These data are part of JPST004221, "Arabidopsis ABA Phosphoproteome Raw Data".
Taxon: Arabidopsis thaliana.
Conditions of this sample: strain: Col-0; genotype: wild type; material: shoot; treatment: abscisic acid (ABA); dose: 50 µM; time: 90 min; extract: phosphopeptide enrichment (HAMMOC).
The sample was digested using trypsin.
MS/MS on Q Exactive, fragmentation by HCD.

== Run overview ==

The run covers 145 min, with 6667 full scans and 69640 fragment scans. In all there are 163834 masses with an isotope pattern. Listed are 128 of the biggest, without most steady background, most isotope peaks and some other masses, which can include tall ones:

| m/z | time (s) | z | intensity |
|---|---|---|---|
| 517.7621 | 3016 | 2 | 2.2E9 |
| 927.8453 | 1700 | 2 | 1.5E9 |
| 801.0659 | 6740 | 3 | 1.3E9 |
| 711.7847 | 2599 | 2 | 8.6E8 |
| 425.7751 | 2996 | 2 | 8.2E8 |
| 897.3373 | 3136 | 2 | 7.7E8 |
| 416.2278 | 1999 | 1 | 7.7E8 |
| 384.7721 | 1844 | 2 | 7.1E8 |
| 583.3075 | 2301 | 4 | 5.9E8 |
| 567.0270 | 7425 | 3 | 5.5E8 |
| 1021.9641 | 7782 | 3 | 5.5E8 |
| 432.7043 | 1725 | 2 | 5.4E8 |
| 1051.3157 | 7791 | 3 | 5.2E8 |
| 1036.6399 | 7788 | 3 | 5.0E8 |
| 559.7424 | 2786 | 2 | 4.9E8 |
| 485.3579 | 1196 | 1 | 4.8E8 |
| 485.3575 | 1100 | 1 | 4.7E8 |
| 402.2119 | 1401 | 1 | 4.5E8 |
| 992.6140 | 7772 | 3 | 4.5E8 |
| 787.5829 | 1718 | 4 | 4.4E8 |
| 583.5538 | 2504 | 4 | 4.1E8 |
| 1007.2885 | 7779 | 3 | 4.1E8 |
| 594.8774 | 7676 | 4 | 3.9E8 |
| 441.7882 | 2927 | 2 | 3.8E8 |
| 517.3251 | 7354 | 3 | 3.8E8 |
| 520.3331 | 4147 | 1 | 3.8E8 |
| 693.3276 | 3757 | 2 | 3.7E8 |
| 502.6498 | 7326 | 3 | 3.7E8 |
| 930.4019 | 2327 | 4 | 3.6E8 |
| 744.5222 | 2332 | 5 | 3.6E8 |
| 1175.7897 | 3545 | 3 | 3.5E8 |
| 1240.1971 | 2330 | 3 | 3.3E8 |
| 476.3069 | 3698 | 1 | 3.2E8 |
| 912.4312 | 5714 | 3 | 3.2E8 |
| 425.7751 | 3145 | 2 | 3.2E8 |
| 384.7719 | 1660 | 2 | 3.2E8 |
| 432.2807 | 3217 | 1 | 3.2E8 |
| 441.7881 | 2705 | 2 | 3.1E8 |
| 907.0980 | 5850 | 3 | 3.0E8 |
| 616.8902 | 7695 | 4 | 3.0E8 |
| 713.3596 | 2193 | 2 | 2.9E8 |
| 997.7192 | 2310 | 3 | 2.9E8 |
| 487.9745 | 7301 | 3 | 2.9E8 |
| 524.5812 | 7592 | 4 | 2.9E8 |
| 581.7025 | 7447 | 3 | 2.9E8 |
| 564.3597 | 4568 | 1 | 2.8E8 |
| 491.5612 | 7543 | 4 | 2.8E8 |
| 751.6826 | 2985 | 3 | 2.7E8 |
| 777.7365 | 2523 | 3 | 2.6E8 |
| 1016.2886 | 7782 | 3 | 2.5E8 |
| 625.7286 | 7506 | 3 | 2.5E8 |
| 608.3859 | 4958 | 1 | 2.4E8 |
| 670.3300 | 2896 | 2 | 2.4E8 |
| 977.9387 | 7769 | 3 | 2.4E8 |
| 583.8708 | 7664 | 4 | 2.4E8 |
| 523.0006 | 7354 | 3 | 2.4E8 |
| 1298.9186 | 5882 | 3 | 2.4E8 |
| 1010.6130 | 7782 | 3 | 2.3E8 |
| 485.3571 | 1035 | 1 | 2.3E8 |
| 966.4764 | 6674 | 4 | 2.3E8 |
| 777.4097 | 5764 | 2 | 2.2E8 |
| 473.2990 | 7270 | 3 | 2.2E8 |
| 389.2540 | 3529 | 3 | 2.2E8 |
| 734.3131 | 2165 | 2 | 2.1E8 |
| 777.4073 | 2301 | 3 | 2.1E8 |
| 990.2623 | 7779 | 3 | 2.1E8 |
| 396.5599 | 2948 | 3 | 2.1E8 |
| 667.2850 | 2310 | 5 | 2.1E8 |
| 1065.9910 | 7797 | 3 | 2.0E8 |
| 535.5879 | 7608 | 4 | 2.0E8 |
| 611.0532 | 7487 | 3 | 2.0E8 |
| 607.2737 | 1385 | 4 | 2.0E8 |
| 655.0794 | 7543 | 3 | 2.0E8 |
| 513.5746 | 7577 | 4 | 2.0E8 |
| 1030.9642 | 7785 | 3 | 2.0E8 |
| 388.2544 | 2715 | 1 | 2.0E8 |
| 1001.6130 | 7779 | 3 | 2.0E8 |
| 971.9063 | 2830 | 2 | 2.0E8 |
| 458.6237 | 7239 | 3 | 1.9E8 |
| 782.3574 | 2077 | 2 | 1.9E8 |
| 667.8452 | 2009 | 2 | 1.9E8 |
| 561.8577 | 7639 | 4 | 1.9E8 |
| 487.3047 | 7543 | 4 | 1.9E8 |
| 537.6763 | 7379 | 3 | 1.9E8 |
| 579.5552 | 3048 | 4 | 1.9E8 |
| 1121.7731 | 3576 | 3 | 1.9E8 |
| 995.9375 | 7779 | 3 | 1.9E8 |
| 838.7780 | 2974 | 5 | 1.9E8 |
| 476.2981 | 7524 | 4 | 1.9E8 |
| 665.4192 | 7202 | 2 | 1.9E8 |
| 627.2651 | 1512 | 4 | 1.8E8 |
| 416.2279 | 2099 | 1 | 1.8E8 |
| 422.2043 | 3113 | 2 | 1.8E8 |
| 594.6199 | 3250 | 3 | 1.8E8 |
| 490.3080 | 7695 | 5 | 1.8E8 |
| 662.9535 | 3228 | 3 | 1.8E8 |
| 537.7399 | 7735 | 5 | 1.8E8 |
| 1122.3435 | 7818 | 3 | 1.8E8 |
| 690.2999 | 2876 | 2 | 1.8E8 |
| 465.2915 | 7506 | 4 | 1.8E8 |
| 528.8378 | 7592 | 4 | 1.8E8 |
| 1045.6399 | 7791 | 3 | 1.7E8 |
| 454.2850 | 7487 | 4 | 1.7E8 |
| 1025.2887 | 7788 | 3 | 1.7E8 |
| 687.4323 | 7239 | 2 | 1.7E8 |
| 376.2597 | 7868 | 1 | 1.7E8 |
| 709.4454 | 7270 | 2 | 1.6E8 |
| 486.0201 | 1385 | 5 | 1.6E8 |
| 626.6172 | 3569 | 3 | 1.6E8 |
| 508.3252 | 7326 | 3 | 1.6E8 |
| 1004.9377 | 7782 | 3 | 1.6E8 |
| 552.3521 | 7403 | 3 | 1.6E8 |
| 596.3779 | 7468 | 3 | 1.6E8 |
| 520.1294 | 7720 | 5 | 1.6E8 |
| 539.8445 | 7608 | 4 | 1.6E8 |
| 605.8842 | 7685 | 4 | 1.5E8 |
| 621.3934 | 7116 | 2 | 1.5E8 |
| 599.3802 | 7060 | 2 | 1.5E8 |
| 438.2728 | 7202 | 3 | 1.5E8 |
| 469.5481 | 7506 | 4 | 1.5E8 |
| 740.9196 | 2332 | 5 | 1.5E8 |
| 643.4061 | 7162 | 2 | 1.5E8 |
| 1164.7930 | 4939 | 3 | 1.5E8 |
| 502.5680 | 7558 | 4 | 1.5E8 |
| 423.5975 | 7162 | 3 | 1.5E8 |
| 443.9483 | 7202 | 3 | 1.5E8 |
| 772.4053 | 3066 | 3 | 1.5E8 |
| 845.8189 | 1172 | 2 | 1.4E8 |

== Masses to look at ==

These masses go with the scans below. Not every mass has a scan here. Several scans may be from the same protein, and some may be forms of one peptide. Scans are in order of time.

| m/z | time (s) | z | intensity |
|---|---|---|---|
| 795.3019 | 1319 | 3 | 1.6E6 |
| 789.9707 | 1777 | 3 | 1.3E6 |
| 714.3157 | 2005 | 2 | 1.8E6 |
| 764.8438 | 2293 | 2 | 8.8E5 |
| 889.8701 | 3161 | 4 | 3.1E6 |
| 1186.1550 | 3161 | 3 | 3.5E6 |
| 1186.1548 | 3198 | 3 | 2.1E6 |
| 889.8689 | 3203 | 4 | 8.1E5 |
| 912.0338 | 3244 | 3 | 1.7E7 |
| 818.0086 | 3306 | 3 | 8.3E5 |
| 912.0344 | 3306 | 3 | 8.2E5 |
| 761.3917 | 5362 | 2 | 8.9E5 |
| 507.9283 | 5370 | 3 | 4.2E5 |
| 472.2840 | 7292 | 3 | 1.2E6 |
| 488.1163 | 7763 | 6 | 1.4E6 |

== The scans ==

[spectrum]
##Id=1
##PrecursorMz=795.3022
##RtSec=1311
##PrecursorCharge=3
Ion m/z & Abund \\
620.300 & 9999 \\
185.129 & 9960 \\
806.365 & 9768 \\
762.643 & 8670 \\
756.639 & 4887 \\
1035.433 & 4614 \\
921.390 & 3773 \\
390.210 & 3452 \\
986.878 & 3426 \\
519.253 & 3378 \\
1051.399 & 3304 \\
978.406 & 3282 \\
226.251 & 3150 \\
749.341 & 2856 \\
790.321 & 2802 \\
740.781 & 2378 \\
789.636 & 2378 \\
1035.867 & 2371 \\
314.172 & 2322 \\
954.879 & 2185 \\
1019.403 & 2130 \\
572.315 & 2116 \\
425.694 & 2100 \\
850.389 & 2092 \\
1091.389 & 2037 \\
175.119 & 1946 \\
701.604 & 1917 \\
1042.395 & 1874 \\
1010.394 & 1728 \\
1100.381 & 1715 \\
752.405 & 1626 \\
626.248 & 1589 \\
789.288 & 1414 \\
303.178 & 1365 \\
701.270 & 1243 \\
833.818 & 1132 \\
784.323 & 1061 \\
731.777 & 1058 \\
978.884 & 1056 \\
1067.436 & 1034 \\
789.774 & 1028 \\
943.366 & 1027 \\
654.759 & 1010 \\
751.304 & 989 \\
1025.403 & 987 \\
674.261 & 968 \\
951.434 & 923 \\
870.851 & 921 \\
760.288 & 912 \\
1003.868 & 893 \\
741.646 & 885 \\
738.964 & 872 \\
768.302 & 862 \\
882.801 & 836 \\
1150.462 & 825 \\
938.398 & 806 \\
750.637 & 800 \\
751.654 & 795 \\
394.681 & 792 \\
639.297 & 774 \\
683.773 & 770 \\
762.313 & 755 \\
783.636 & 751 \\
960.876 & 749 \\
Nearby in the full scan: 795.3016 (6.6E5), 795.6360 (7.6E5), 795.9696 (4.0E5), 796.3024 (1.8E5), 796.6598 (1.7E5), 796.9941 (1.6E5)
Identified fragments: 175.119 [y1+] | 185.129 [b2+] | 303.178 [y2+] | 314.172 [b3+] | 390.210 [y3+] | 394.681 [y7-H2O++] | 519.253 [y4+] | 620.300 [y5+] | 626.248 [b11-H3PO4++] | 654.759 [b12-H3PO4++] | 740.781 [b14-H3PO4++] | 749.341 [y6+] | 762.643 [prec-H3PO4+++] | 789.774 [b14++] | 806.365 [y7+] | 833.818 [b16-H3PO4++] | 882.801 [b16++] | 921.390 [y8+] | 938.398 [b8+] | 943.366 [y17-H3PO4++] | 978.406 [y9+] | 986.878 [y18-H3PO4++] | 1003.868 [y18-CH4SO++] | 1035.433 [y10+] | 1035.867 [y18++] | 1051.399 [y19-H3PO4++] | 1067.436 [b9+] | 1091.389 [y19-H2O++] | 1100.381 [y19++] | 1150.462 [y11+]
Plausible peptides: {"ALESM(ox)M(ox)KDES(ph)DGGDGETESQR": 0.99}
Source protein: Protein PLASTID MOVEMENT IMPAIRED 1 (PMI1, Q9C8E6)

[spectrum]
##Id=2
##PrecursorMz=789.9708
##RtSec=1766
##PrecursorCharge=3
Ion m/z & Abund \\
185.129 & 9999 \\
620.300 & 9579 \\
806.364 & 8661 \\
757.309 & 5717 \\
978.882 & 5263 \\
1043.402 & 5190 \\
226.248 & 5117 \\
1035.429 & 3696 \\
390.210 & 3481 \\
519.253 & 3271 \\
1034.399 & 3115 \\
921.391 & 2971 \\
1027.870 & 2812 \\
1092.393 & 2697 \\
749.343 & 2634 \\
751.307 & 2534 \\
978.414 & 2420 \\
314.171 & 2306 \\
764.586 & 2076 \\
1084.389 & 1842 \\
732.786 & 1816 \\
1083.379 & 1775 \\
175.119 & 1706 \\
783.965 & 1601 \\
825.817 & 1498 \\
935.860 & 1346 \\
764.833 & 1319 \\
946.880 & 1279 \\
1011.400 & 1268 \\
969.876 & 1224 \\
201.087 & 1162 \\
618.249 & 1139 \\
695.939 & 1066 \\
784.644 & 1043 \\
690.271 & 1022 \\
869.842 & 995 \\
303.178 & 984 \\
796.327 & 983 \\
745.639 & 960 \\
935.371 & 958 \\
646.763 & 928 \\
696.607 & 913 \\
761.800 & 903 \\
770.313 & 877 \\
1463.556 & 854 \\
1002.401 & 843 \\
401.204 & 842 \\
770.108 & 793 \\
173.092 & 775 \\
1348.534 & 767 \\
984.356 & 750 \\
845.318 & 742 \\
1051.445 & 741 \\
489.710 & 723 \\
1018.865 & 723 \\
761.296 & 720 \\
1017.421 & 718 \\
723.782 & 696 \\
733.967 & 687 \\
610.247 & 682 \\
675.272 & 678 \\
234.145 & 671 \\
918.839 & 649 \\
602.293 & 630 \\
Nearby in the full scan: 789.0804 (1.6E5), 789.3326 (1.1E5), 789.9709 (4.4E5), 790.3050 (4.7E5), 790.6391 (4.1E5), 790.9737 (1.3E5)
Compared with scan 1, this peptide measures about 15.99 Da lighter. Recurring here: scan 1's y3+, y4+, y5+, y6+, y7+, y8+, y9+ and y10+. Shifted by that mass, divided by the ion's charge: that scan's b9+ to 1051.445, y18++ to 1027.870, y19++ to 1092.393.
Identified fragments: 175.119 [y1+] | 185.129 [b2+] | 303.178 [y2+] | 314.171 [b3+] | 390.210 [y3+] | 401.204 [b4+] | 489.710 [y9++] | 519.253 [y4+] | 602.293 [y5-H2O+] | 610.247 [y12-H3PO4++] | 618.249 [b11-H3PO4++] | 620.300 [y5+] | 646.763 [b12-H3PO4++] | 675.272 [b13-H3PO4++] | 732.786 [b14-H3PO4++] | 749.343 [y6+] | 757.309 [prec-H3PO4+++] | 761.296 [b15-H3PO4++] | 761.800 [b15-H3PO4++ isotope] | 783.965 [prec-H2O+++] | 796.327 [y15-H3PO4++] | 806.364 [y7+] | 825.817 [b16-H3PO4++] | 845.318 [y15++] | 869.842 [y16-H3PO4++] | 918.839 [y16++] | 921.391 [y8+] | 935.371 [y17-H3PO4++] | 978.414 [y9+] | 978.882 [y18-H3PO4++] | 984.356 [y17++] | 1017.421 [y10-H2O+] | 1018.865 [y18-H2O++] | 1027.870 [y18++] | 1035.429 [y10+] | 1043.402 [y19-H3PO4++] | 1051.445 [b9+] | 1083.379 [y19-H2O++] | 1092.393 [y19++] | 1348.534 [y13-H3PO4+] | 1463.556 [y14-H3PO4+]
Plausible peptides: {"ALESMM(ox)KDES(ph)DGGDGETESQR": 0.95}
Source protein: Protein PLASTID MOVEMENT IMPAIRED 1 (PMI1, Q9C8E6)

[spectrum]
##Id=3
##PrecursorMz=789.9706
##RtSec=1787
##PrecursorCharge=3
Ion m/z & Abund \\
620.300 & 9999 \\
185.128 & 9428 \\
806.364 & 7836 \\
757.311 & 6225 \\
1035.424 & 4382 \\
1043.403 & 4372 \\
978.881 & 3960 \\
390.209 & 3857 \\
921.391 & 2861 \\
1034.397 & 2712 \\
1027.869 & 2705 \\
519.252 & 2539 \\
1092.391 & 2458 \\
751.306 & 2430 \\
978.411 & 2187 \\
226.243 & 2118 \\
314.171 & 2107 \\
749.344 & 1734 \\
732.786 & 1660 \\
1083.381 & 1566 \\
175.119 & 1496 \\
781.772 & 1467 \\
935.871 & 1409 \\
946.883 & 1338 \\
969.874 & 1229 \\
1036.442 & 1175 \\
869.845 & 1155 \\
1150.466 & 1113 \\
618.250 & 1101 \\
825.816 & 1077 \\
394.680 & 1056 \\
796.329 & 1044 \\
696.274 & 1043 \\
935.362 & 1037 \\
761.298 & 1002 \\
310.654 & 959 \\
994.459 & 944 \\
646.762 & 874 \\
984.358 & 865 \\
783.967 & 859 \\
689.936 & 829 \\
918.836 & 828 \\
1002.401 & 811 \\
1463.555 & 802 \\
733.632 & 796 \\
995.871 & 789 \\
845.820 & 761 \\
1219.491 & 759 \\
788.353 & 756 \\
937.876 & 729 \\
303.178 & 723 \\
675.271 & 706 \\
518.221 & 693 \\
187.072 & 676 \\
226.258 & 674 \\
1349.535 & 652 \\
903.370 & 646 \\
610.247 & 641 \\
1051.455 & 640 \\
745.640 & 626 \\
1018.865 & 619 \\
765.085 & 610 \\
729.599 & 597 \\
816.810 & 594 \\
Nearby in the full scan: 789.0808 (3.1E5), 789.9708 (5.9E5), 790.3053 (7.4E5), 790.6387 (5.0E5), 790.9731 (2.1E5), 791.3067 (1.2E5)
Same precursor as scan 2 and at about the same time. The peaks in common include scan 2's y6+, y7+, y8+, y9+, y16++, y17++, y18++ and y19++.
Identified fragments: 175.119 [y1+] | 185.128 [b2+] | 187.072 [internal GE] | 303.178 [y2+] | 310.654 [y5++] | 314.171 [b3+] | 390.209 [y3+] | 394.680 [y7-H2O++] | 518.221 [y10++] | 519.252 [y4+] | 610.247 [y12-H3PO4++] | 618.250 [b11-H3PO4++] | 620.300 [y5+] | 646.762 [b12-H3PO4++] | 675.271 [b13-H3PO4++] | 732.786 [b14-H3PO4++] | 749.344 [y6+] | 757.311 [prec-H3PO4+++] | 761.298 [b15-H3PO4++] | 781.772 [b14++] | 783.967 [prec-H2O+++] | 788.353 [y7-H2O+] | 796.329 [y15-H3PO4++] | 806.364 [y7+] | 825.816 [b16-H3PO4++] | 869.845 [y16-H3PO4++] | 918.836 [y16++] | 921.391 [y8+] | 935.362 [y17-H3PO4++] | 935.871 [y17-H3PO4++ isotope] | 978.411 [y9+] | 978.881 [y18-H3PO4++] | 984.358 [y17++] | 995.871 [y18-CH4SO++] | 1018.865 [y18-H2O++] | 1027.869 [y18++] | 1043.403 [y19-H3PO4++] | 1083.381 [y19-H2O++] | 1092.391 [y19++] | 1150.466 [y11+] | 1219.491 [y12-H3PO4+] | 1349.535 [b13-H3PO4+] | 1463.555 [y14-H3PO4+]
Plausible peptides: {"ALESMM(ox)KDES(ph)DGGDGETESQR": 0.95}
Source protein: Protein PLASTID MOVEMENT IMPAIRED 1 (PMI1, Q9C8E6)

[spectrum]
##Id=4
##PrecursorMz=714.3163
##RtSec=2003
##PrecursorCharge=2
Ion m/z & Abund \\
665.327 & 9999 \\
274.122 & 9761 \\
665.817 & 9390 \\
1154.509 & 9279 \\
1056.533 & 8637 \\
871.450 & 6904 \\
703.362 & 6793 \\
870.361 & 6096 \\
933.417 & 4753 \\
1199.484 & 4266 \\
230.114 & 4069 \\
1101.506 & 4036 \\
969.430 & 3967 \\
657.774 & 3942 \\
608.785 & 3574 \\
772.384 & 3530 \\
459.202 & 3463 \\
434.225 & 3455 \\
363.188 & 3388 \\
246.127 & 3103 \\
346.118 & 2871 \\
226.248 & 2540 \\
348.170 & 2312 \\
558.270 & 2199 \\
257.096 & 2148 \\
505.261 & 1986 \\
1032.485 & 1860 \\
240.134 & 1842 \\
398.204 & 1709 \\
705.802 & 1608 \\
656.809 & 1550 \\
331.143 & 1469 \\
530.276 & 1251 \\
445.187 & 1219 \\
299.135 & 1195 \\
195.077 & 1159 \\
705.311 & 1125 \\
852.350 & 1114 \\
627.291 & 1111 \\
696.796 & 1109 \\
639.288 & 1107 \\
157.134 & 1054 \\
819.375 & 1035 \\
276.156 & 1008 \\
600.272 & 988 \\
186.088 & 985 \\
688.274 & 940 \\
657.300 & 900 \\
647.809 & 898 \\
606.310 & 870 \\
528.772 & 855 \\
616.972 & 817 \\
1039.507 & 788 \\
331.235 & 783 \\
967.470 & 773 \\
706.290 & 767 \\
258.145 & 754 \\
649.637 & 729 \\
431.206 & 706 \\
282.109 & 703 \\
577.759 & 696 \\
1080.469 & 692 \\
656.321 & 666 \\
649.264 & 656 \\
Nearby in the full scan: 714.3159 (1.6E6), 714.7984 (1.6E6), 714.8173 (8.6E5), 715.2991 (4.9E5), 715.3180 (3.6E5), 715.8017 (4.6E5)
Identified fragments: 186.088 [internal GQ] | 230.114 [internal AAS] | 246.127 [a2+] | 258.145 [y2-H2O+] | 274.122 [b2+] | 276.156 [y2+] | 331.143 [b3+] | 346.118 [internal C(cam)GQ] | 363.188 [y3+] | 431.206 [a4+] | 434.225 [y4+] | 445.187 [internal C(cam)GQV] | 459.202 [b4+] | 505.261 [y5+] | 528.772 [y11-H3PO4++] | 530.276 [a5+] | 558.270 [b5+] | 577.759 [y11++] | 606.310 [y6+] | 608.785 [y12-H3PO4++] | 627.291 [b6-H3PO4+] | 649.264 [y12-NH3++] | 657.774 [y12++] | 665.327 [prec-H3PO4++] | 703.362 [y7+] | 705.311 [prec-H2O++] | 705.802 [prec-NH3++] | 772.384 [y8-H3PO4+] | 852.350 [y8-H2O+] | 870.361 [y8+] | 871.450 [y9-H3PO4+] | 967.470 [b10-H3PO4+] | 969.430 [y9+] | 1056.533 [y11-H3PO4+] | 1080.469 [y10-NH3+] | 1154.509 [y11+]
Plausible peptides: {"LC(cam)GQVS(ph)PTAASEK": 0.99}
Source protein: Electron carrier/iron ion-binding protein (At1g32730, A0A178WNL1)

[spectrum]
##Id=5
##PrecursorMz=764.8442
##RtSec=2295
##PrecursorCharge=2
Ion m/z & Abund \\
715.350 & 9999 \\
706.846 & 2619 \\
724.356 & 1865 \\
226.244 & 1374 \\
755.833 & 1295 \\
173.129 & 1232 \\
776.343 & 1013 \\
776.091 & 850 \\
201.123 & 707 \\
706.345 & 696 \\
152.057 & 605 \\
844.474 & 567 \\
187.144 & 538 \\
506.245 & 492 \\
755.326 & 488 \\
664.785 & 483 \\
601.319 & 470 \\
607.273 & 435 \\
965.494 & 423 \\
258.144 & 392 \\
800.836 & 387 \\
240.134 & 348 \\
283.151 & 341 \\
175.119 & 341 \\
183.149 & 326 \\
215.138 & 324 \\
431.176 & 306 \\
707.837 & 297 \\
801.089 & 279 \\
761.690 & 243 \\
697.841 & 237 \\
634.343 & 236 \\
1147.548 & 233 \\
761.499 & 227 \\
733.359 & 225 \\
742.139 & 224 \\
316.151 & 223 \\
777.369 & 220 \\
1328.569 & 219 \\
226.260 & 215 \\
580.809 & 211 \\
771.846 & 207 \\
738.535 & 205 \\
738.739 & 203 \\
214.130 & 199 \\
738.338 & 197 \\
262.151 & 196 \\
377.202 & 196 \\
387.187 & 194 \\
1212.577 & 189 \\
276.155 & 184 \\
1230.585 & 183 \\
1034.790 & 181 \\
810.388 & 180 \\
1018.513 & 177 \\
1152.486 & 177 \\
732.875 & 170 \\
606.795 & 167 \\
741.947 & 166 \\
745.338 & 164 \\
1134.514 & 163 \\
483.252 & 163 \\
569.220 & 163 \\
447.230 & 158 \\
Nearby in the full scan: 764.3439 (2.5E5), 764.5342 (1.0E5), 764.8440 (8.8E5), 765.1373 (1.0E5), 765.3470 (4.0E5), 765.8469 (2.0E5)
Identified fragments: 173.129 [a2+] | 201.123 [b2+] | 258.144 [y2-H2O+] | 276.155 [y2+] | 316.151 [b3+] | 377.202 [y3+] | 431.176 [b4+] | 506.245 [y4+] | 607.273 [y10++] | 634.343 [y5+] | 664.785 [y11++] | 755.833 [prec-H2O++] | 844.474 [y7+] | 1152.486 [b10+] | 1230.585 [y11-H3PO4+] | 1328.569 [y11+]
Plausible peptides: {"SLDDSS(ph)PLKETEK": 0.60, "SLDDS(ph)SPLKETEK": 0.40}
The peaks do not settle the modification site.
Source protein: T8F5.5 protein (T8F5.5, O80799)

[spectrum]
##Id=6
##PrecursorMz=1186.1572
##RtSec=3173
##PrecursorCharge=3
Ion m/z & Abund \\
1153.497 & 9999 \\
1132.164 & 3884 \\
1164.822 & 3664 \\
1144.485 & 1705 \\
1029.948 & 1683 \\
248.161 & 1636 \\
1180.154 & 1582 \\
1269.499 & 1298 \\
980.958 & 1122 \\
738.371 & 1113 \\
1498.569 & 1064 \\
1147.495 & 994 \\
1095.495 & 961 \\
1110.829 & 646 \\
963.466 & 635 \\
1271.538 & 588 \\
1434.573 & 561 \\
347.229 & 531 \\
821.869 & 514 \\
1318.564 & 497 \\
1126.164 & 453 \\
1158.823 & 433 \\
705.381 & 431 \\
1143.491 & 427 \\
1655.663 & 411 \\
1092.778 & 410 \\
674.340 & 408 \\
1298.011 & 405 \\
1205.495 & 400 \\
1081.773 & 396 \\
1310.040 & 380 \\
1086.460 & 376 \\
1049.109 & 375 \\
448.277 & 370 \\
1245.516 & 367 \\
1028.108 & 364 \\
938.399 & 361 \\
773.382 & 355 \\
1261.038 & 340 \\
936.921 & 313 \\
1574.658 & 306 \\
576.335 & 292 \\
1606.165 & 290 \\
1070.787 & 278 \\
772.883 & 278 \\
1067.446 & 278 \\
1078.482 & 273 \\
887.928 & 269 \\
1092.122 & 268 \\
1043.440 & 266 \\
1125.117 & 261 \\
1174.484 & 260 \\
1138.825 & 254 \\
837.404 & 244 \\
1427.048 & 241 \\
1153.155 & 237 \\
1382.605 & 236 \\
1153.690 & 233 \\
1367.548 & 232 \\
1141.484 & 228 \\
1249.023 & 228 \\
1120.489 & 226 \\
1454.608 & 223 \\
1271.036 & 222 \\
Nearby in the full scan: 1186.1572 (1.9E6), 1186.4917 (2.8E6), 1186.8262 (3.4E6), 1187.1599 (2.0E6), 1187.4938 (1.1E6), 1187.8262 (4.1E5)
Identified fragments: 248.161 [y2+] | 347.229 [y3+] | 448.277 [y4+] | 576.335 [y5+] | 674.340 [y11++] | 705.381 [y6+] | 738.371 [y12++] | 772.883 [y13-H3PO4++] | 773.382 [y13-H3PO4++ isotope] | 821.869 [y13++] | 837.404 [y14-H3PO4++] | 887.928 [y15-H3PO4++] | 936.921 [y15++] | 938.399 [b8+] | 963.466 [y8+] | 980.958 [y17-H3PO4++] | 1029.948 [y17++] | 1067.446 [b9+] | 1078.482 [y9+] | 1081.773 [y28+++] | 1095.495 [y20-H3PO4++] | 1144.485 [y20++] | 1153.497 [prec-H3PO4+++] | 1164.822 [prec-CH4SO+++] | 1180.154 [prec-H2O+++] | 1205.495 [b11-CH4SO+] | 1245.516 [y22++] | 1261.038 [y23-H3PO4++] | 1269.499 [b11+] | 1310.040 [y23++] | 1318.564 [y24-H3PO4++] | 1367.548 [y24++] | 1382.605 [y25-H3PO4++] | 1434.573 [b14-CH4SO+] | 1498.569 [b14+] | 1606.165 [b29-H3PO4++]
Plausible peptides: {"ALESM(ox)M(ox)KDESDGGDGETES(ph)QRLDEEEQTVTK": 0.99}
Source protein: Protein PLASTID MOVEMENT IMPAIRED 1 (PMI1, Q9C8E6)

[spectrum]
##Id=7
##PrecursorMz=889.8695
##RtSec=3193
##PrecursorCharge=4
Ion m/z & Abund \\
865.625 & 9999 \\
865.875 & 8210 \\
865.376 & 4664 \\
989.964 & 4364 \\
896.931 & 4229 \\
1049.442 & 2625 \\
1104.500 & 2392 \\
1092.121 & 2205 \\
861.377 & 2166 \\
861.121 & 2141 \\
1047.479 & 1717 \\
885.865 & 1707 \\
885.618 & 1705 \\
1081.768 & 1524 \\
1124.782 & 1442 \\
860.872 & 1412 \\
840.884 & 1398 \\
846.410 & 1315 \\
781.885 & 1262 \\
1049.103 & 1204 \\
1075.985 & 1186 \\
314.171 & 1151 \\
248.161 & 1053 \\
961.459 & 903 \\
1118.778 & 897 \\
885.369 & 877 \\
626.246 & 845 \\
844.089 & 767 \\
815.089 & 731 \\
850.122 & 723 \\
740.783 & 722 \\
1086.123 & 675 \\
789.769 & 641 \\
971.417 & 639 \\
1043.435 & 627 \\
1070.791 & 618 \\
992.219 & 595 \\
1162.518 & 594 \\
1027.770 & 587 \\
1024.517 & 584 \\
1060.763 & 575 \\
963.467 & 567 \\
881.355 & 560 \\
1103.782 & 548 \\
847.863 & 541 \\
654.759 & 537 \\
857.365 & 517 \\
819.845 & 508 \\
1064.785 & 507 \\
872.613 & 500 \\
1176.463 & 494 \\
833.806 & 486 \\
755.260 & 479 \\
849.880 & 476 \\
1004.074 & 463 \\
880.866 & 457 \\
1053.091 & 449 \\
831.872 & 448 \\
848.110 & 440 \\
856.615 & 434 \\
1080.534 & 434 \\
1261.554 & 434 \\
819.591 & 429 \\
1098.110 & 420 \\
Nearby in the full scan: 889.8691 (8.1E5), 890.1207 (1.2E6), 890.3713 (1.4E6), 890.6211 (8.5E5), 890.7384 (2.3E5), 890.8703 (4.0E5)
Same neutral mass as scan 6, in a different charge state and at about the same time. A modification may sit on another residue here, which would move the fragments between the two sites. Recurring here: that scan's y2+, y8+ and y28+++.
Identified fragments: 248.161 [y2+] | 314.171 [b3+] | 626.246 [b11-H3PO4++] | 654.759 [b12-H3PO4++] | 740.783 [b14-H3PO4++] | 781.885 [y13++] | 789.769 [b14++] | 846.410 [y14++] | 865.376 [prec-H3PO4++++] | 865.625 [prec-H3PO4++++ isotope] | 865.875 [prec-H3PO4++++ 2nd isotope] | 885.618 [prec-NH3++++] | 885.865 [prec-NH3++++ isotope] | 896.931 [y15++] | 961.459 [y16++] | 963.467 [y8+] | 989.964 [y17++] | 1047.479 [y18++] | 1075.985 [y19++] | 1081.768 [y28+++] | 1104.500 [y20++] | 1124.782 [y29+++]
Plausible peptides: {"ALES(ph)M(ox)M(ox)KDESDGGDGETESQRLDEEEQTVTK": 0.55, "ALESM(ox)M(ox)KDES(ph)DGGDGETESQRLDEEEQTVTK": 0.30}
The peaks do not settle the modification site.
Source protein: Protein PLASTID MOVEMENT IMPAIRED 1 (PMI1, Q9C8E6)

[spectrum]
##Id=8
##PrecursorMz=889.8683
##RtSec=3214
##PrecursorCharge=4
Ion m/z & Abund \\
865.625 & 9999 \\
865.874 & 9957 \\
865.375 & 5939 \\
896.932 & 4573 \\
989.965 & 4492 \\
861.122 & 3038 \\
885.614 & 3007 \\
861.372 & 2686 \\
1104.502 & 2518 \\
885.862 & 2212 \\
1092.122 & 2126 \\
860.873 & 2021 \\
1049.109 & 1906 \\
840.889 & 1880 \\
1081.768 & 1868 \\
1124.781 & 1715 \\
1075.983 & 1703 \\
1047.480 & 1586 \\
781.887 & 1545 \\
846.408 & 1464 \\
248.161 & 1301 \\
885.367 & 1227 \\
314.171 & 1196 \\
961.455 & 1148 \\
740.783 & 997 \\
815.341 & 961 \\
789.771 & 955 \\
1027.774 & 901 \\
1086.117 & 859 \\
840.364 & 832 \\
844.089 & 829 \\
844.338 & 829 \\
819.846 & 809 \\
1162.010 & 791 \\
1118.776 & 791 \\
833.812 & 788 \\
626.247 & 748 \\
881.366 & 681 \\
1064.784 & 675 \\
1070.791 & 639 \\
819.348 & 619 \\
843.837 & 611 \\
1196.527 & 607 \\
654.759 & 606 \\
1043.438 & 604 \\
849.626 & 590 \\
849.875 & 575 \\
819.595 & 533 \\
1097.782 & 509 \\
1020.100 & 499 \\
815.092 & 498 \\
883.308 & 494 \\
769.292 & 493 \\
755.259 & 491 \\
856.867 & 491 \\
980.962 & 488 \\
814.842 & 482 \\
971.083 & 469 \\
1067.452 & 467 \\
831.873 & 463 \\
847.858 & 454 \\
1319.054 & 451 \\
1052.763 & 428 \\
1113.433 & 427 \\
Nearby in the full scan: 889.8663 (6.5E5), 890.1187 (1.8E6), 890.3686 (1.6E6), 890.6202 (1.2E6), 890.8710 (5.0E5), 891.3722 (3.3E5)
Identified fragments: 248.161 [y2+] | 314.171 [b3+] | 626.247 [b11-H3PO4++] | 654.759 [b12-H3PO4++] | 740.783 [b14-H3PO4++] | 769.292 [b15-H3PO4++] | 781.887 [y13++] | 789.771 [b14++] | 833.812 [b16-H3PO4++] | 843.837 [y29++++] | 844.089 [y29++++ isotope] | 844.338 [y29++++ 2nd isotope] | 846.408 [y14++] | 865.375 [prec-H3PO4++++] | 865.625 [prec-H3PO4++++ isotope] | 865.874 [prec-H3PO4++++ 2nd isotope] | 885.367 [prec-H2O++++] | 885.614 [prec-NH3++++] | 885.862 [prec-NH3++++ isotope] | 896.932 [y15++] | 961.455 [y16++] | 980.962 [y17-H2O++] | 989.965 [y17++] | 1047.480 [y18++] | 1052.763 [y27+++] | 1075.983 [y19++] | 1081.768 [y28+++] | 1104.502 [y20++] | 1124.781 [y29+++] | 1162.010 [y21++] | 1196.527 [y22-H3PO4++]
Plausible peptides: {"ALESM(ox)M(ox)KDES(ph)DGGDGETESQRLDEEEQTVTK": 0.80, "ALES(ph)M(ox)M(ox)KDESDGGDGETESQRLDEEEQTVTK": 0.10}
The peaks do not settle the modification site.
Source protein: Protein PLASTID MOVEMENT IMPAIRED 1 (PMI1, Q9C8E6)

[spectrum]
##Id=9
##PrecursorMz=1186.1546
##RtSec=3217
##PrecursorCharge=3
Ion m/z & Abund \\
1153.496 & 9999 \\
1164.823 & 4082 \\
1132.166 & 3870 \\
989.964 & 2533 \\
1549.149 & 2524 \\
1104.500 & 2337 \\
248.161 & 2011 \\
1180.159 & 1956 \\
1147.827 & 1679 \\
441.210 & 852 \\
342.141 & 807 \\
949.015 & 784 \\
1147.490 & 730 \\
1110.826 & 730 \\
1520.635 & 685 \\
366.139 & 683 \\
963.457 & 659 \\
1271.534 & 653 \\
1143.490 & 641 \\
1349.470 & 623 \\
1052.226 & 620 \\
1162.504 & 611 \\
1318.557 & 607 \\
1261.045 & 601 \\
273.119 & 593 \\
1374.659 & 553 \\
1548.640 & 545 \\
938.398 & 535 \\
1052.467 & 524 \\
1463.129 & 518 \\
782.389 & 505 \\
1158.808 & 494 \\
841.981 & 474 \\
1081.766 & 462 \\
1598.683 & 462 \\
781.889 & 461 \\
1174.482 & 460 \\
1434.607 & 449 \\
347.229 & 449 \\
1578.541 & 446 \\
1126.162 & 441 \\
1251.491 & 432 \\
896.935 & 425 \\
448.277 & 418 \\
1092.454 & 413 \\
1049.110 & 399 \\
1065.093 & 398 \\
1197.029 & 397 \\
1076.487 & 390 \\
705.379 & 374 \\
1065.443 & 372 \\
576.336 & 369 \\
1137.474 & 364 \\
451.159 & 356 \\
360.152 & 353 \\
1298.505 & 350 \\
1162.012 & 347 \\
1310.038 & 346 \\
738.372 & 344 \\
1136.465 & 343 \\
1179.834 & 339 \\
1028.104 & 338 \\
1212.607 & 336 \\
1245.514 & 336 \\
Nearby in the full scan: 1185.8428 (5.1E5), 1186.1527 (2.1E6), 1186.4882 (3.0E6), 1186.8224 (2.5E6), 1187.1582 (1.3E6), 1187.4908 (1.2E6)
The same precursor as scan 6. A modification may sit on another residue here, which would move the fragments between the two sites. Shared peaks include that scan's y4+, y5+, y6+, y8+, y12++, y22++, y23++ and y28+++.
Identified fragments: 248.161 [y2+] | 347.229 [y3+] | 448.277 [y4+] | 576.336 [y5+] | 705.379 [y6+] | 738.372 [y12++] | 781.889 [y13++] | 782.389 [y13++ isotope] | 896.935 [y15++] | 938.398 [b8+] | 963.457 [y8+] | 989.964 [y17++] | 1081.766 [y28+++] | 1104.500 [y20++] | 1136.465 [b10-H3PO4+] | 1137.474 [b10-H3PO4+ isotope] | 1153.496 [prec-H3PO4+++] | 1162.012 [y21++] | 1162.504 [y21++ isotope] | 1164.823 [prec-CH4SO+++] | 1180.159 [prec-H2O+++] | 1245.514 [y22++] | 1251.491 [b11-H3PO4+] | 1261.045 [y23-H3PO4++] | 1310.038 [y23++] | 1318.557 [y24-H3PO4++] | 1349.470 [b11+] | 1578.541 [b14+]
Plausible peptides: {"ALESM(ox)M(ox)KDES(ph)DGGDGETESQRLDEEEQTVTK": 0.99}
Source protein: Protein PLASTID MOVEMENT IMPAIRED 1 (PMI1, Q9C8E6)

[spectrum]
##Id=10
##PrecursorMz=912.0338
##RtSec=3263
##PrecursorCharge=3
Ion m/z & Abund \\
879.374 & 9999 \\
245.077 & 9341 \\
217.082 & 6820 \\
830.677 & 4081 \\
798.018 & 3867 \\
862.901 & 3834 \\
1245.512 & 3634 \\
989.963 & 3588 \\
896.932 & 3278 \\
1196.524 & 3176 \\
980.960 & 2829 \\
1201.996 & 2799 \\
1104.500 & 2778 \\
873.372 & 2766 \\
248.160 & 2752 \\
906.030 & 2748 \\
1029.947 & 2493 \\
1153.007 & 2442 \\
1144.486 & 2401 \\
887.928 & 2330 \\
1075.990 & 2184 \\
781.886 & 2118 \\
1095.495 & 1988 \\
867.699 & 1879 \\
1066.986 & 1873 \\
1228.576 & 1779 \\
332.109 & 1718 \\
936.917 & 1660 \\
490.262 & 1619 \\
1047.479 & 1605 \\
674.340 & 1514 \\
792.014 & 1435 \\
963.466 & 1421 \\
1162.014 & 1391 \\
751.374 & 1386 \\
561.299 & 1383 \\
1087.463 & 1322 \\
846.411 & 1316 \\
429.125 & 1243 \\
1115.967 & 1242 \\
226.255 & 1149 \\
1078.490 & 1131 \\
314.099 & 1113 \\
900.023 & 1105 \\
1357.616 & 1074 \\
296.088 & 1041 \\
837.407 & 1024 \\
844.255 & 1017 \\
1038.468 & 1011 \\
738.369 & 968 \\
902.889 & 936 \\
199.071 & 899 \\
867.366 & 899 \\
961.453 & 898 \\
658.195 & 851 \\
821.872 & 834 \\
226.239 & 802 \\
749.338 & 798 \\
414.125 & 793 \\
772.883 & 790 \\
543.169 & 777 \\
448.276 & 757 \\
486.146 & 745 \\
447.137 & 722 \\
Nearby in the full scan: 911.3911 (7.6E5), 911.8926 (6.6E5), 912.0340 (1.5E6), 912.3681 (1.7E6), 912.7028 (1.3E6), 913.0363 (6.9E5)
Compared with scan 9, this peptide measures about 822.36 Da lighter. Shared peaks include scan 9's y2+, y4+, y8+, y12++ and y22++.
Identified fragments: 217.082 [a2+] | 245.077 [b2+] | 248.160 [y2+] | 314.099 [b3-H2O+] | 332.109 [b3+] | 429.125 [b4-H2O+] | 447.137 [b4+] | 448.276 [y4+] | 486.146 [b5-H2O+] | 543.169 [b6-H2O+] | 658.195 [b7-H2O+] | 674.340 [y11++] | 738.369 [y12++] | 772.883 [y13-H3PO4++] | 821.872 [y13++] | 830.677 [y22+++] | 837.407 [y14-H3PO4++] | 844.255 [b9-H2O+] | 879.374 [prec-H3PO4+++] | 887.928 [y15-H3PO4++] | 906.030 [prec-H2O+++] | 936.917 [y15++] | 963.466 [y8+] | 980.960 [y17-H3PO4++] | 1029.947 [y17++] | 1038.468 [y18-H3PO4++] | 1066.986 [y19-H3PO4++] | 1078.490 [y9+] | 1087.463 [y18++] | 1095.495 [y20-H3PO4++] | 1115.967 [y19++] | 1144.486 [y20++] | 1153.007 [y21-H3PO4++] | 1196.524 [y22-H3PO4++] | 1201.996 [y21++] | 1245.512 [y22++]
Plausible peptides: {"DESDGGDGETES(ph)QRLDEEEQTVTK": 0.90, "DESDGGDGET(ph)ESQRLDEEEQTVTK": 0.05}
The peaks do not settle the modification site.
Source protein: Protein PLASTID MOVEMENT IMPAIRED 1 (PMI1, Q9C8E6)

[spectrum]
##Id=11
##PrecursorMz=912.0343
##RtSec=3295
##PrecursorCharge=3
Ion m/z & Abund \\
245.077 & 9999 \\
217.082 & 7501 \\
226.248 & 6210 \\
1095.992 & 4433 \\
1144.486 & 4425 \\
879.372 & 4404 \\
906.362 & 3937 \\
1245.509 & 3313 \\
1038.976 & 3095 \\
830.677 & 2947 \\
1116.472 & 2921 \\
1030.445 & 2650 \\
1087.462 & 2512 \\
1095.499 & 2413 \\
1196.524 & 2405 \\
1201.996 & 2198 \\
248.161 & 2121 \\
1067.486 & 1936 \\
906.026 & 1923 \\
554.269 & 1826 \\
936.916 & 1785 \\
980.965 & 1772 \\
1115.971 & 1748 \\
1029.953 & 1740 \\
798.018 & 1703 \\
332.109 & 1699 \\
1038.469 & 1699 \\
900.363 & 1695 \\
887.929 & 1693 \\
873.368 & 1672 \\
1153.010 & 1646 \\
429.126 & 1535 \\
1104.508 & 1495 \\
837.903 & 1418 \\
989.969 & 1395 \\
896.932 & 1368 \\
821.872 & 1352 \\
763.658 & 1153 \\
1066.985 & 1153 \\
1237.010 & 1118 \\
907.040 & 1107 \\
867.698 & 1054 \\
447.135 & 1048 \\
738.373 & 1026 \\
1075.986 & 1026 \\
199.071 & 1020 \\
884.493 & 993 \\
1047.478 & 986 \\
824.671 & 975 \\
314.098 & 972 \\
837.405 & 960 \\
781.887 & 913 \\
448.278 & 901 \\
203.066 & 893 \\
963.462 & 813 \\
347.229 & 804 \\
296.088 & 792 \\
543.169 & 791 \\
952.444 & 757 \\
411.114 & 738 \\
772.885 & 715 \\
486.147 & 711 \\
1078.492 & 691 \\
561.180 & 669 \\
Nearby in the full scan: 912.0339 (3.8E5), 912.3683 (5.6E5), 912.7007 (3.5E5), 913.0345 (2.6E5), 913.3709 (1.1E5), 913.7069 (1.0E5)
The same precursor as scan 10. Recurring here: that scan's y15++, y17++, y18++, y19++, y20++, y21++, y22++ and y22+++.
Identified fragments: 203.066 [internal SD] | 217.082 [a2+] | 245.077 [b2+] | 248.161 [y2+] | 314.098 [b3-H2O+] | 332.109 [b3+] | 347.229 [y3+] | 429.126 [b4-H2O+] | 447.135 [b4+] | 448.278 [y4+] | 486.147 [b5-H2O+] | 543.169 [b6-H2O+] | 561.180 [b6+] | 738.373 [y12++] | 772.885 [y13-H3PO4++] | 821.872 [y13++] | 830.677 [y22+++] | 837.405 [y14-H3PO4++] | 837.903 [y14-H3PO4++ isotope] | 879.372 [prec-H3PO4+++] | 887.929 [y15-H3PO4++] | 906.026 [prec-H2O+++] | 906.362 [prec-NH3+++] | 936.916 [y15++] | 952.444 [y16-H3PO4++] | 963.462 [y8+] | 980.965 [y17-H3PO4++] | 1029.953 [y17++] | 1038.469 [y18-H3PO4++] | 1038.976 [y18-H3PO4++ isotope] | 1066.985 [y19-H3PO4++] | 1067.486 [y19-H3PO4++ isotope] | 1078.492 [y9+] | 1087.462 [y18++] | 1095.499 [y20-H3PO4++] | 1095.992 [y20-H3PO4++ isotope] | 1115.971 [y19++] | 1116.472 [y19++ isotope] | 1144.486 [y20++] | 1153.010 [y21-H3PO4++] | 1196.524 [y22-H3PO4++] | 1201.996 [y21++] | 1237.010 [y22-NH3++] | 1245.509 [y22++]
Plausible peptides: {"DESDGGDGETES(ph)QRLDEEEQTVTK": 0.98}
Source protein: Protein PLASTID MOVEMENT IMPAIRED 1 (PMI1, Q9C8E6)

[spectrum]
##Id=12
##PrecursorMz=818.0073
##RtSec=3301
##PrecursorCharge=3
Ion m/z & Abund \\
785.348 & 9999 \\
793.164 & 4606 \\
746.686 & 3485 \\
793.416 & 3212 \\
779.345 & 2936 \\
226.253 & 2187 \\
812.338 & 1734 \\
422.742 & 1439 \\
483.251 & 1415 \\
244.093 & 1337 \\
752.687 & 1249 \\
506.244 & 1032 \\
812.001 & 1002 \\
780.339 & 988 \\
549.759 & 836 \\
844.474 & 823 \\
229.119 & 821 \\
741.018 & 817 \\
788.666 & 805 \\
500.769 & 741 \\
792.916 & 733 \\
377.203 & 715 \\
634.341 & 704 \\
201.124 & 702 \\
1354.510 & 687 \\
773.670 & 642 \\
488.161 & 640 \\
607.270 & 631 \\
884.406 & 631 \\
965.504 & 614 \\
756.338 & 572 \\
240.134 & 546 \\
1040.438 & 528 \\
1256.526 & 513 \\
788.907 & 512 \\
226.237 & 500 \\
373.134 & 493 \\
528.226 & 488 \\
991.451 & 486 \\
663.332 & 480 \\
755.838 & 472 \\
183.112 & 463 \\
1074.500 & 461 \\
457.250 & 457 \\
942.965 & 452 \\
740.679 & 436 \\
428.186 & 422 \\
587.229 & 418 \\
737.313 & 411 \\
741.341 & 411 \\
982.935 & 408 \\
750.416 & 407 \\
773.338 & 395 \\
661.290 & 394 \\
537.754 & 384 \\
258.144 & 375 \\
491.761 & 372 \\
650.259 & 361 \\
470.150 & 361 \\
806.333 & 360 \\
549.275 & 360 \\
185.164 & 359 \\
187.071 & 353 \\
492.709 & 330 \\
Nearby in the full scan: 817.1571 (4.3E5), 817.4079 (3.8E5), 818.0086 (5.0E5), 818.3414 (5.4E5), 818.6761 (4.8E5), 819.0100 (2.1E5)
Identified fragments: 187.071 [internal GE] | 201.124 [internal VE-CO] | 229.119 [internal VE] | 244.093 [b3+] | 258.144 [y2-H2O+] | 373.134 [b4+] | 377.203 [y3+] | 422.742 [y7++] | 457.250 [y8-H3PO4++] | 470.150 [b5-H2O+] | 488.161 [b5+] | 500.769 [y9-H3PO4++] | 506.244 [y4+] | 549.759 [y9++] | 587.229 [b6+] | 607.270 [y10++] | 634.341 [y5+] | 755.838 [y13-H3PO4++] | 756.338 [y13-H3PO4++ isotope] | 785.348 [prec-H3PO4+++] | 812.001 [prec-H2O+++] | 812.338 [prec-NH3+++] | 844.474 [y7+] | 884.406 [y15-H3PO4++] | 982.935 [y16++] | 991.451 [y17-H3PO4++] | 1040.438 [y17++] | 1256.526 [b12-H3PO4+] | 1354.510 [b12+]
Plausible peptides: {"GGEEDVEKS(ph)LDDSS(ph)PLKETEK": 0.95}
Source protein: T8F5.5 protein (T8F5.5, O80799)

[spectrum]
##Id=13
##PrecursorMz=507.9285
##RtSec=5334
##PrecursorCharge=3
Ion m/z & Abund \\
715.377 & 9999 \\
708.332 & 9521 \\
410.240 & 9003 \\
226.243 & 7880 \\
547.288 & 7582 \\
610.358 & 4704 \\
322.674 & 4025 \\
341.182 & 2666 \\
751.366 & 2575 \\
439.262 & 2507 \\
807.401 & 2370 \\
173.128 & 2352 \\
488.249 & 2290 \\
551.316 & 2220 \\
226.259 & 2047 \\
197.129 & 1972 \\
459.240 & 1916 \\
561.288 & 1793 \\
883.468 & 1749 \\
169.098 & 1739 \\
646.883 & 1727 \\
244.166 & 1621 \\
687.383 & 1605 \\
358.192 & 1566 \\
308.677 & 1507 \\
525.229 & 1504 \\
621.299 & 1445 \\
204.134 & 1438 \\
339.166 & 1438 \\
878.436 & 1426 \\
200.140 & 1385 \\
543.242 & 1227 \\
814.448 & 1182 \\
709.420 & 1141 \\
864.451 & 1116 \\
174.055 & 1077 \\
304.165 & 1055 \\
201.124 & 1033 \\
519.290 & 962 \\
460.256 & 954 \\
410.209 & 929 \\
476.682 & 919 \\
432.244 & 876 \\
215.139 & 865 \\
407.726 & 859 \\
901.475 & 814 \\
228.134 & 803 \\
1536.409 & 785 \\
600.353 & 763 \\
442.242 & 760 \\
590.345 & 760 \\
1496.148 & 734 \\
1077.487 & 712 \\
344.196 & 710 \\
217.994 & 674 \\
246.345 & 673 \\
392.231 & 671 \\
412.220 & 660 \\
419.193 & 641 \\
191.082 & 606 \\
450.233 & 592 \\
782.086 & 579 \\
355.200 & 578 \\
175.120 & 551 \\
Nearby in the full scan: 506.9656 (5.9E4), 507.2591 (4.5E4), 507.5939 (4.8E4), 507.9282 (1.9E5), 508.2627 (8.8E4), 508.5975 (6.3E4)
Identified fragments: 169.098 [internal PA] | 173.128 [internal SL-CO] | 197.129 [internal VP] | 201.124 [internal SL] | 244.166 [y2+] | 304.165 [internal FGV] | 322.674 [b6++] | 355.200 [internal PAVS] | 358.192 [b7++] | 407.726 [b8++] | 410.240 [y4-H3PO4+] | 439.262 [y9-H3PO4++] | 488.249 [y9++] | 519.290 [a5+] | 547.288 [b5+] | 610.358 [y6-H3PO4+] | 621.299 [y5+] | 687.383 [a7+] | 708.332 [y6+] | 709.420 [y7-H3PO4+] | 715.377 [b7+] | 807.401 [y7+] | 814.448 [b8+] | 878.436 [y8+] | 883.468 [b9-H2O+] | 901.475 [b9+]
Plausible peptides: {"DKFGVPAVSLPS(ph)PK": 0.99}
Source protein: RNA-binding protein-like (Q9FJK5)

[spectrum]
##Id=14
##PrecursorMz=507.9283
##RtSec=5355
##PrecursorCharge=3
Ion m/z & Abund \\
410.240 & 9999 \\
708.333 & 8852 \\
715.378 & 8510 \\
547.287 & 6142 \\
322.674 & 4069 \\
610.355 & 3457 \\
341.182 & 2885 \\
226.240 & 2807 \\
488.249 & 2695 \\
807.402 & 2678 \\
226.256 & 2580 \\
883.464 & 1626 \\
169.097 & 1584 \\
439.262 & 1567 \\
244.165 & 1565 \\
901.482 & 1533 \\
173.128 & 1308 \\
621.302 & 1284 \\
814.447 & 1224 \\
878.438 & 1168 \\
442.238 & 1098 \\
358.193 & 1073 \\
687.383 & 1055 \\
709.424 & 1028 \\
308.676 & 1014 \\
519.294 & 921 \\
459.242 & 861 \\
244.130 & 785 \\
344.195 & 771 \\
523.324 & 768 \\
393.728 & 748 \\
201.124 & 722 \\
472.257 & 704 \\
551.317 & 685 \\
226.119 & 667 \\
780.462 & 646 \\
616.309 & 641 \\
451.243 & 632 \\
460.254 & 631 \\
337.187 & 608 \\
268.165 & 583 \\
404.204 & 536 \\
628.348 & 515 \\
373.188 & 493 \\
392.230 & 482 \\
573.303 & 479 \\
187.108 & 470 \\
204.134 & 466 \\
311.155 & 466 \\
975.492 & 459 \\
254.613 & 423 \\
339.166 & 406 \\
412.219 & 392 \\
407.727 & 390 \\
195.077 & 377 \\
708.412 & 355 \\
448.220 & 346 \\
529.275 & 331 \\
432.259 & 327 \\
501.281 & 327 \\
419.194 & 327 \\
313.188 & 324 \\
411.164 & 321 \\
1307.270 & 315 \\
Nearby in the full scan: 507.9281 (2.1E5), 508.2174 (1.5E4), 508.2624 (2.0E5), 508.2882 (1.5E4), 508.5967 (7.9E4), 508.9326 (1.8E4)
The same precursor as scan 13 and at about the same time. The peaks in common include scan 13's b8++, b9+, y2+, y5+, y6+, y7+, y8+ and y9++.
Identified fragments: 169.097 [internal PA] | 173.128 [internal SL-CO] | 187.108 [internal VS] | 201.124 [internal SL] | 226.119 [b2-H2O+] | 244.130 [b2+] | 244.165 [y2+] | 254.613 [y4++] | 268.165 [internal VPA] | 311.155 [y5++] | 313.188 [y3-H3PO4+] | 322.674 [b6++] | 358.193 [b7++] | 373.188 [b3-H2O+] | 404.204 [y7++] | 407.727 [b8++] | 410.240 [y4-H3PO4+] | 411.164 [y3+] | 432.259 [internal KFGV] | 439.262 [y9-H3PO4++] | 442.238 [b9-H2O++] | 448.220 [b4+] | 451.243 [b9++] | 488.249 [y9++] | 519.294 [a5+] | 523.324 [y5-H3PO4+] | 529.275 [b5-H2O+] | 547.287 [b5+] | 610.355 [y6-H3PO4+] | 621.302 [y5+] | 687.383 [a7+] | 708.333 [y6+] | 709.424 [y7-H3PO4+] | 715.378 [b7+] | 780.462 [y8-H3PO4+] | 807.402 [y7+] | 814.447 [b8+] | 878.438 [y8+] | 883.464 [b9-H2O+] | 901.482 [b9+] | 975.492 [y9+]
Plausible peptides: {"DKFGVPAVSLPS(ph)PK": 0.99}
Source protein: RNA-binding protein-like (Q9FJK5)

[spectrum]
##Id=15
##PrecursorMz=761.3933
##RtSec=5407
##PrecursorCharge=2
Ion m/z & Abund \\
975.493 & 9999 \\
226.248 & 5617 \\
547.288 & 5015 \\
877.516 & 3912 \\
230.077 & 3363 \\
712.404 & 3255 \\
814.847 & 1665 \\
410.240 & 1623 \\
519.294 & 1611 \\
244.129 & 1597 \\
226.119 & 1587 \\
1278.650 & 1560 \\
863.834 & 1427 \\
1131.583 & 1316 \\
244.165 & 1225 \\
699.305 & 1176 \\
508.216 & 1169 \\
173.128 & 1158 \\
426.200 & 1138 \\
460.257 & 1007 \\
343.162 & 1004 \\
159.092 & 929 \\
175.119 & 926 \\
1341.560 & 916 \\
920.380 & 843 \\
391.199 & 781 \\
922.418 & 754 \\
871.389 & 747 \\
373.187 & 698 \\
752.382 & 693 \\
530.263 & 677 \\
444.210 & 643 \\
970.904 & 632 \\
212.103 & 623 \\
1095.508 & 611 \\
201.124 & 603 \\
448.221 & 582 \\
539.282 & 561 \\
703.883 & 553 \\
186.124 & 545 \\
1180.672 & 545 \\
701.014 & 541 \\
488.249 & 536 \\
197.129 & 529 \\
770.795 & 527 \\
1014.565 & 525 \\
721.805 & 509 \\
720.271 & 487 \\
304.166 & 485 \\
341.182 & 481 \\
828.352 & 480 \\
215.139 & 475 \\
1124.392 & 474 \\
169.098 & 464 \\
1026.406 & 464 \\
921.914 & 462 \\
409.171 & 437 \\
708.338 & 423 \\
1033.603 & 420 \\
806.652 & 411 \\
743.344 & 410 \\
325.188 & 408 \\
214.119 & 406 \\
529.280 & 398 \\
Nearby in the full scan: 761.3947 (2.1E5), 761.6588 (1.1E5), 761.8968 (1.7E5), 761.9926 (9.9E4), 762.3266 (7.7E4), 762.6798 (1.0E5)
Same neutral mass as scan 13, in a different charge state. Shared peaks include scan 13's b5+, y2+, y6+ and y9++.
Identified fragments: 169.098 [internal PA] | 173.128 [internal SL-CO] | 197.129 [internal VP] | 201.124 [internal SL] | 226.119 [b2-H2O+] | 244.129 [b2+] | 244.165 [y2+] | 304.166 [internal FGV] | 325.188 [internal GVPA] | 373.187 [b3-H2O+] | 391.199 [b3+] | 410.240 [y4-H3PO4+] | 448.221 [b4+] | 488.249 [y9++] | 508.216 [y4+] | 519.294 [a5+] | 529.280 [b5-H2O+] | 530.263 [b5-NH3+] | 547.288 [b5+] | 703.883 [y13++] | 708.338 [y6+] | 712.404 [prec-H3PO4++] | 752.382 [prec-H2O++] | 877.516 [y9-H3PO4+] | 975.493 [y9+] | 1014.565 [b10+] | 1033.603 [y11-H3PO4+] | 1131.583 [y11+] | 1180.672 [y12-H3PO4+] | 1278.650 [y12+]
Plausible peptides: {"DKFGVPAVSLPS(ph)PK": 0.99}
Source protein: RNA-binding protein-like (Q9FJK5)

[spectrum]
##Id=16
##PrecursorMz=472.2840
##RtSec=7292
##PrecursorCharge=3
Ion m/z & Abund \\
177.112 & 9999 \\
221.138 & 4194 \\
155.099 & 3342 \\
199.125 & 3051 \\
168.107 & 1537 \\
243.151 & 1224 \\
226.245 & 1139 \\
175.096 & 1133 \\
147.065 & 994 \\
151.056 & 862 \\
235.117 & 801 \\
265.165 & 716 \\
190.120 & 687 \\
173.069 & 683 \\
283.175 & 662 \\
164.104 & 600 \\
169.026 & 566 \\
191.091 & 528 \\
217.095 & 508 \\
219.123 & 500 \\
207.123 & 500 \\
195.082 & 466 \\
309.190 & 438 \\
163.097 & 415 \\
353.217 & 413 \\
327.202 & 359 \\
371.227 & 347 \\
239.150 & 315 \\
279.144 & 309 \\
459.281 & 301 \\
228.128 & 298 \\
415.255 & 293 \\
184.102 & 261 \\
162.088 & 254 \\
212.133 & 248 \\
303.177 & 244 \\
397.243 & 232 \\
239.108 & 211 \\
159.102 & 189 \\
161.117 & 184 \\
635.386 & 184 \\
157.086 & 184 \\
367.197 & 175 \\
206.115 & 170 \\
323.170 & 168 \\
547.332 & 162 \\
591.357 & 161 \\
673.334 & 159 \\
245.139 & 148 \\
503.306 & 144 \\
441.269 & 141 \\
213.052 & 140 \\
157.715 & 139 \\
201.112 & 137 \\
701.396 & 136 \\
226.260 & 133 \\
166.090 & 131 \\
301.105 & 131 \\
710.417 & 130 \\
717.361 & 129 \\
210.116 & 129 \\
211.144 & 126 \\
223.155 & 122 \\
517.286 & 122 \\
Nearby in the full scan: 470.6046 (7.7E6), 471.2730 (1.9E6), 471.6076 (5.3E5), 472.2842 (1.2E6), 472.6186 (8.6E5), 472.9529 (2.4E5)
Identified fragments: none
Plausible peptides: unidentified

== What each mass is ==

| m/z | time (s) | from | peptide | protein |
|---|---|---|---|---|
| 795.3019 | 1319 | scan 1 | ALESM(ox)M(ox)KDES(ph)DGGDGETESQR | PMI1 |
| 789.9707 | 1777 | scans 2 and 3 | ALESMM(ox)KDES(ph)DGGDGETESQR | PMI1 |
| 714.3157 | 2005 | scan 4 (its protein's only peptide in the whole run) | LC(cam)GQVS(ph)PTAASEK | Electron carrier/iron ion-binding protein (A0A178WNL1) (rests on one peptide) |
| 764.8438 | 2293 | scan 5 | SLDDSS(ph)PLKETEK (site uncertain) | T8F5.5 |
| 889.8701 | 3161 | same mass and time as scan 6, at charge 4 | ALESM(ox)M(ox)KDESDGGDGETES(ph)QRLDEEEQTVTK | PMI1 |
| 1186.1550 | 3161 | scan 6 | ALESM(ox)M(ox)KDESDGGDGETES(ph)QRLDEEEQTVTK | PMI1 |
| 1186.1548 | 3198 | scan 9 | ALESM(ox)M(ox)KDES(ph)DGGDGETESQRLDEEEQTVTK | PMI1 |
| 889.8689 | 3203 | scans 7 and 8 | ALESM(ox)M(ox)KDES(ph)DGGDGETESQRLDEEEQTVTK (site uncertain) | PMI1 |
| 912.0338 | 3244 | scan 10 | DESDGGDGETES(ph)QRLDEEEQTVTK (site uncertain) | PMI1 |
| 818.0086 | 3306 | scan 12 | GGEEDVEKS(ph)LDDSS(ph)PLKETEK | T8F5.5 |
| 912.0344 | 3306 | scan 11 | DESDGGDGETES(ph)QRLDEEEQTVTK | PMI1 |
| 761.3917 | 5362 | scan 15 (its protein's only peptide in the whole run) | DKFGVPAVSLPS(ph)PK | RNA-binding protein-like (Q9FJK5) (rests on one peptide) |
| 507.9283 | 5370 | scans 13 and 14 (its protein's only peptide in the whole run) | DKFGVPAVSLPS(ph)PK | RNA-binding protein-like (Q9FJK5) (rests on one peptide) |
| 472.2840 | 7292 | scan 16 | unassigned | - |
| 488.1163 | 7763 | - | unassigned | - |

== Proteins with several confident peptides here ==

- Scans 1, 2, 3, 6, 7, 8, 9, 10 and 11: 3 peptides of Protein PLASTID MOVEMENT IMPAIRED 1 (PMI1, Q9C8E6). These scans cover residues 446-476 of its 843 residues.
- Scans 5 and 12: 2 peptides of T8F5.5 protein (T8F5.5, O80799). These scans cover residues 192-212 of its 605 residues.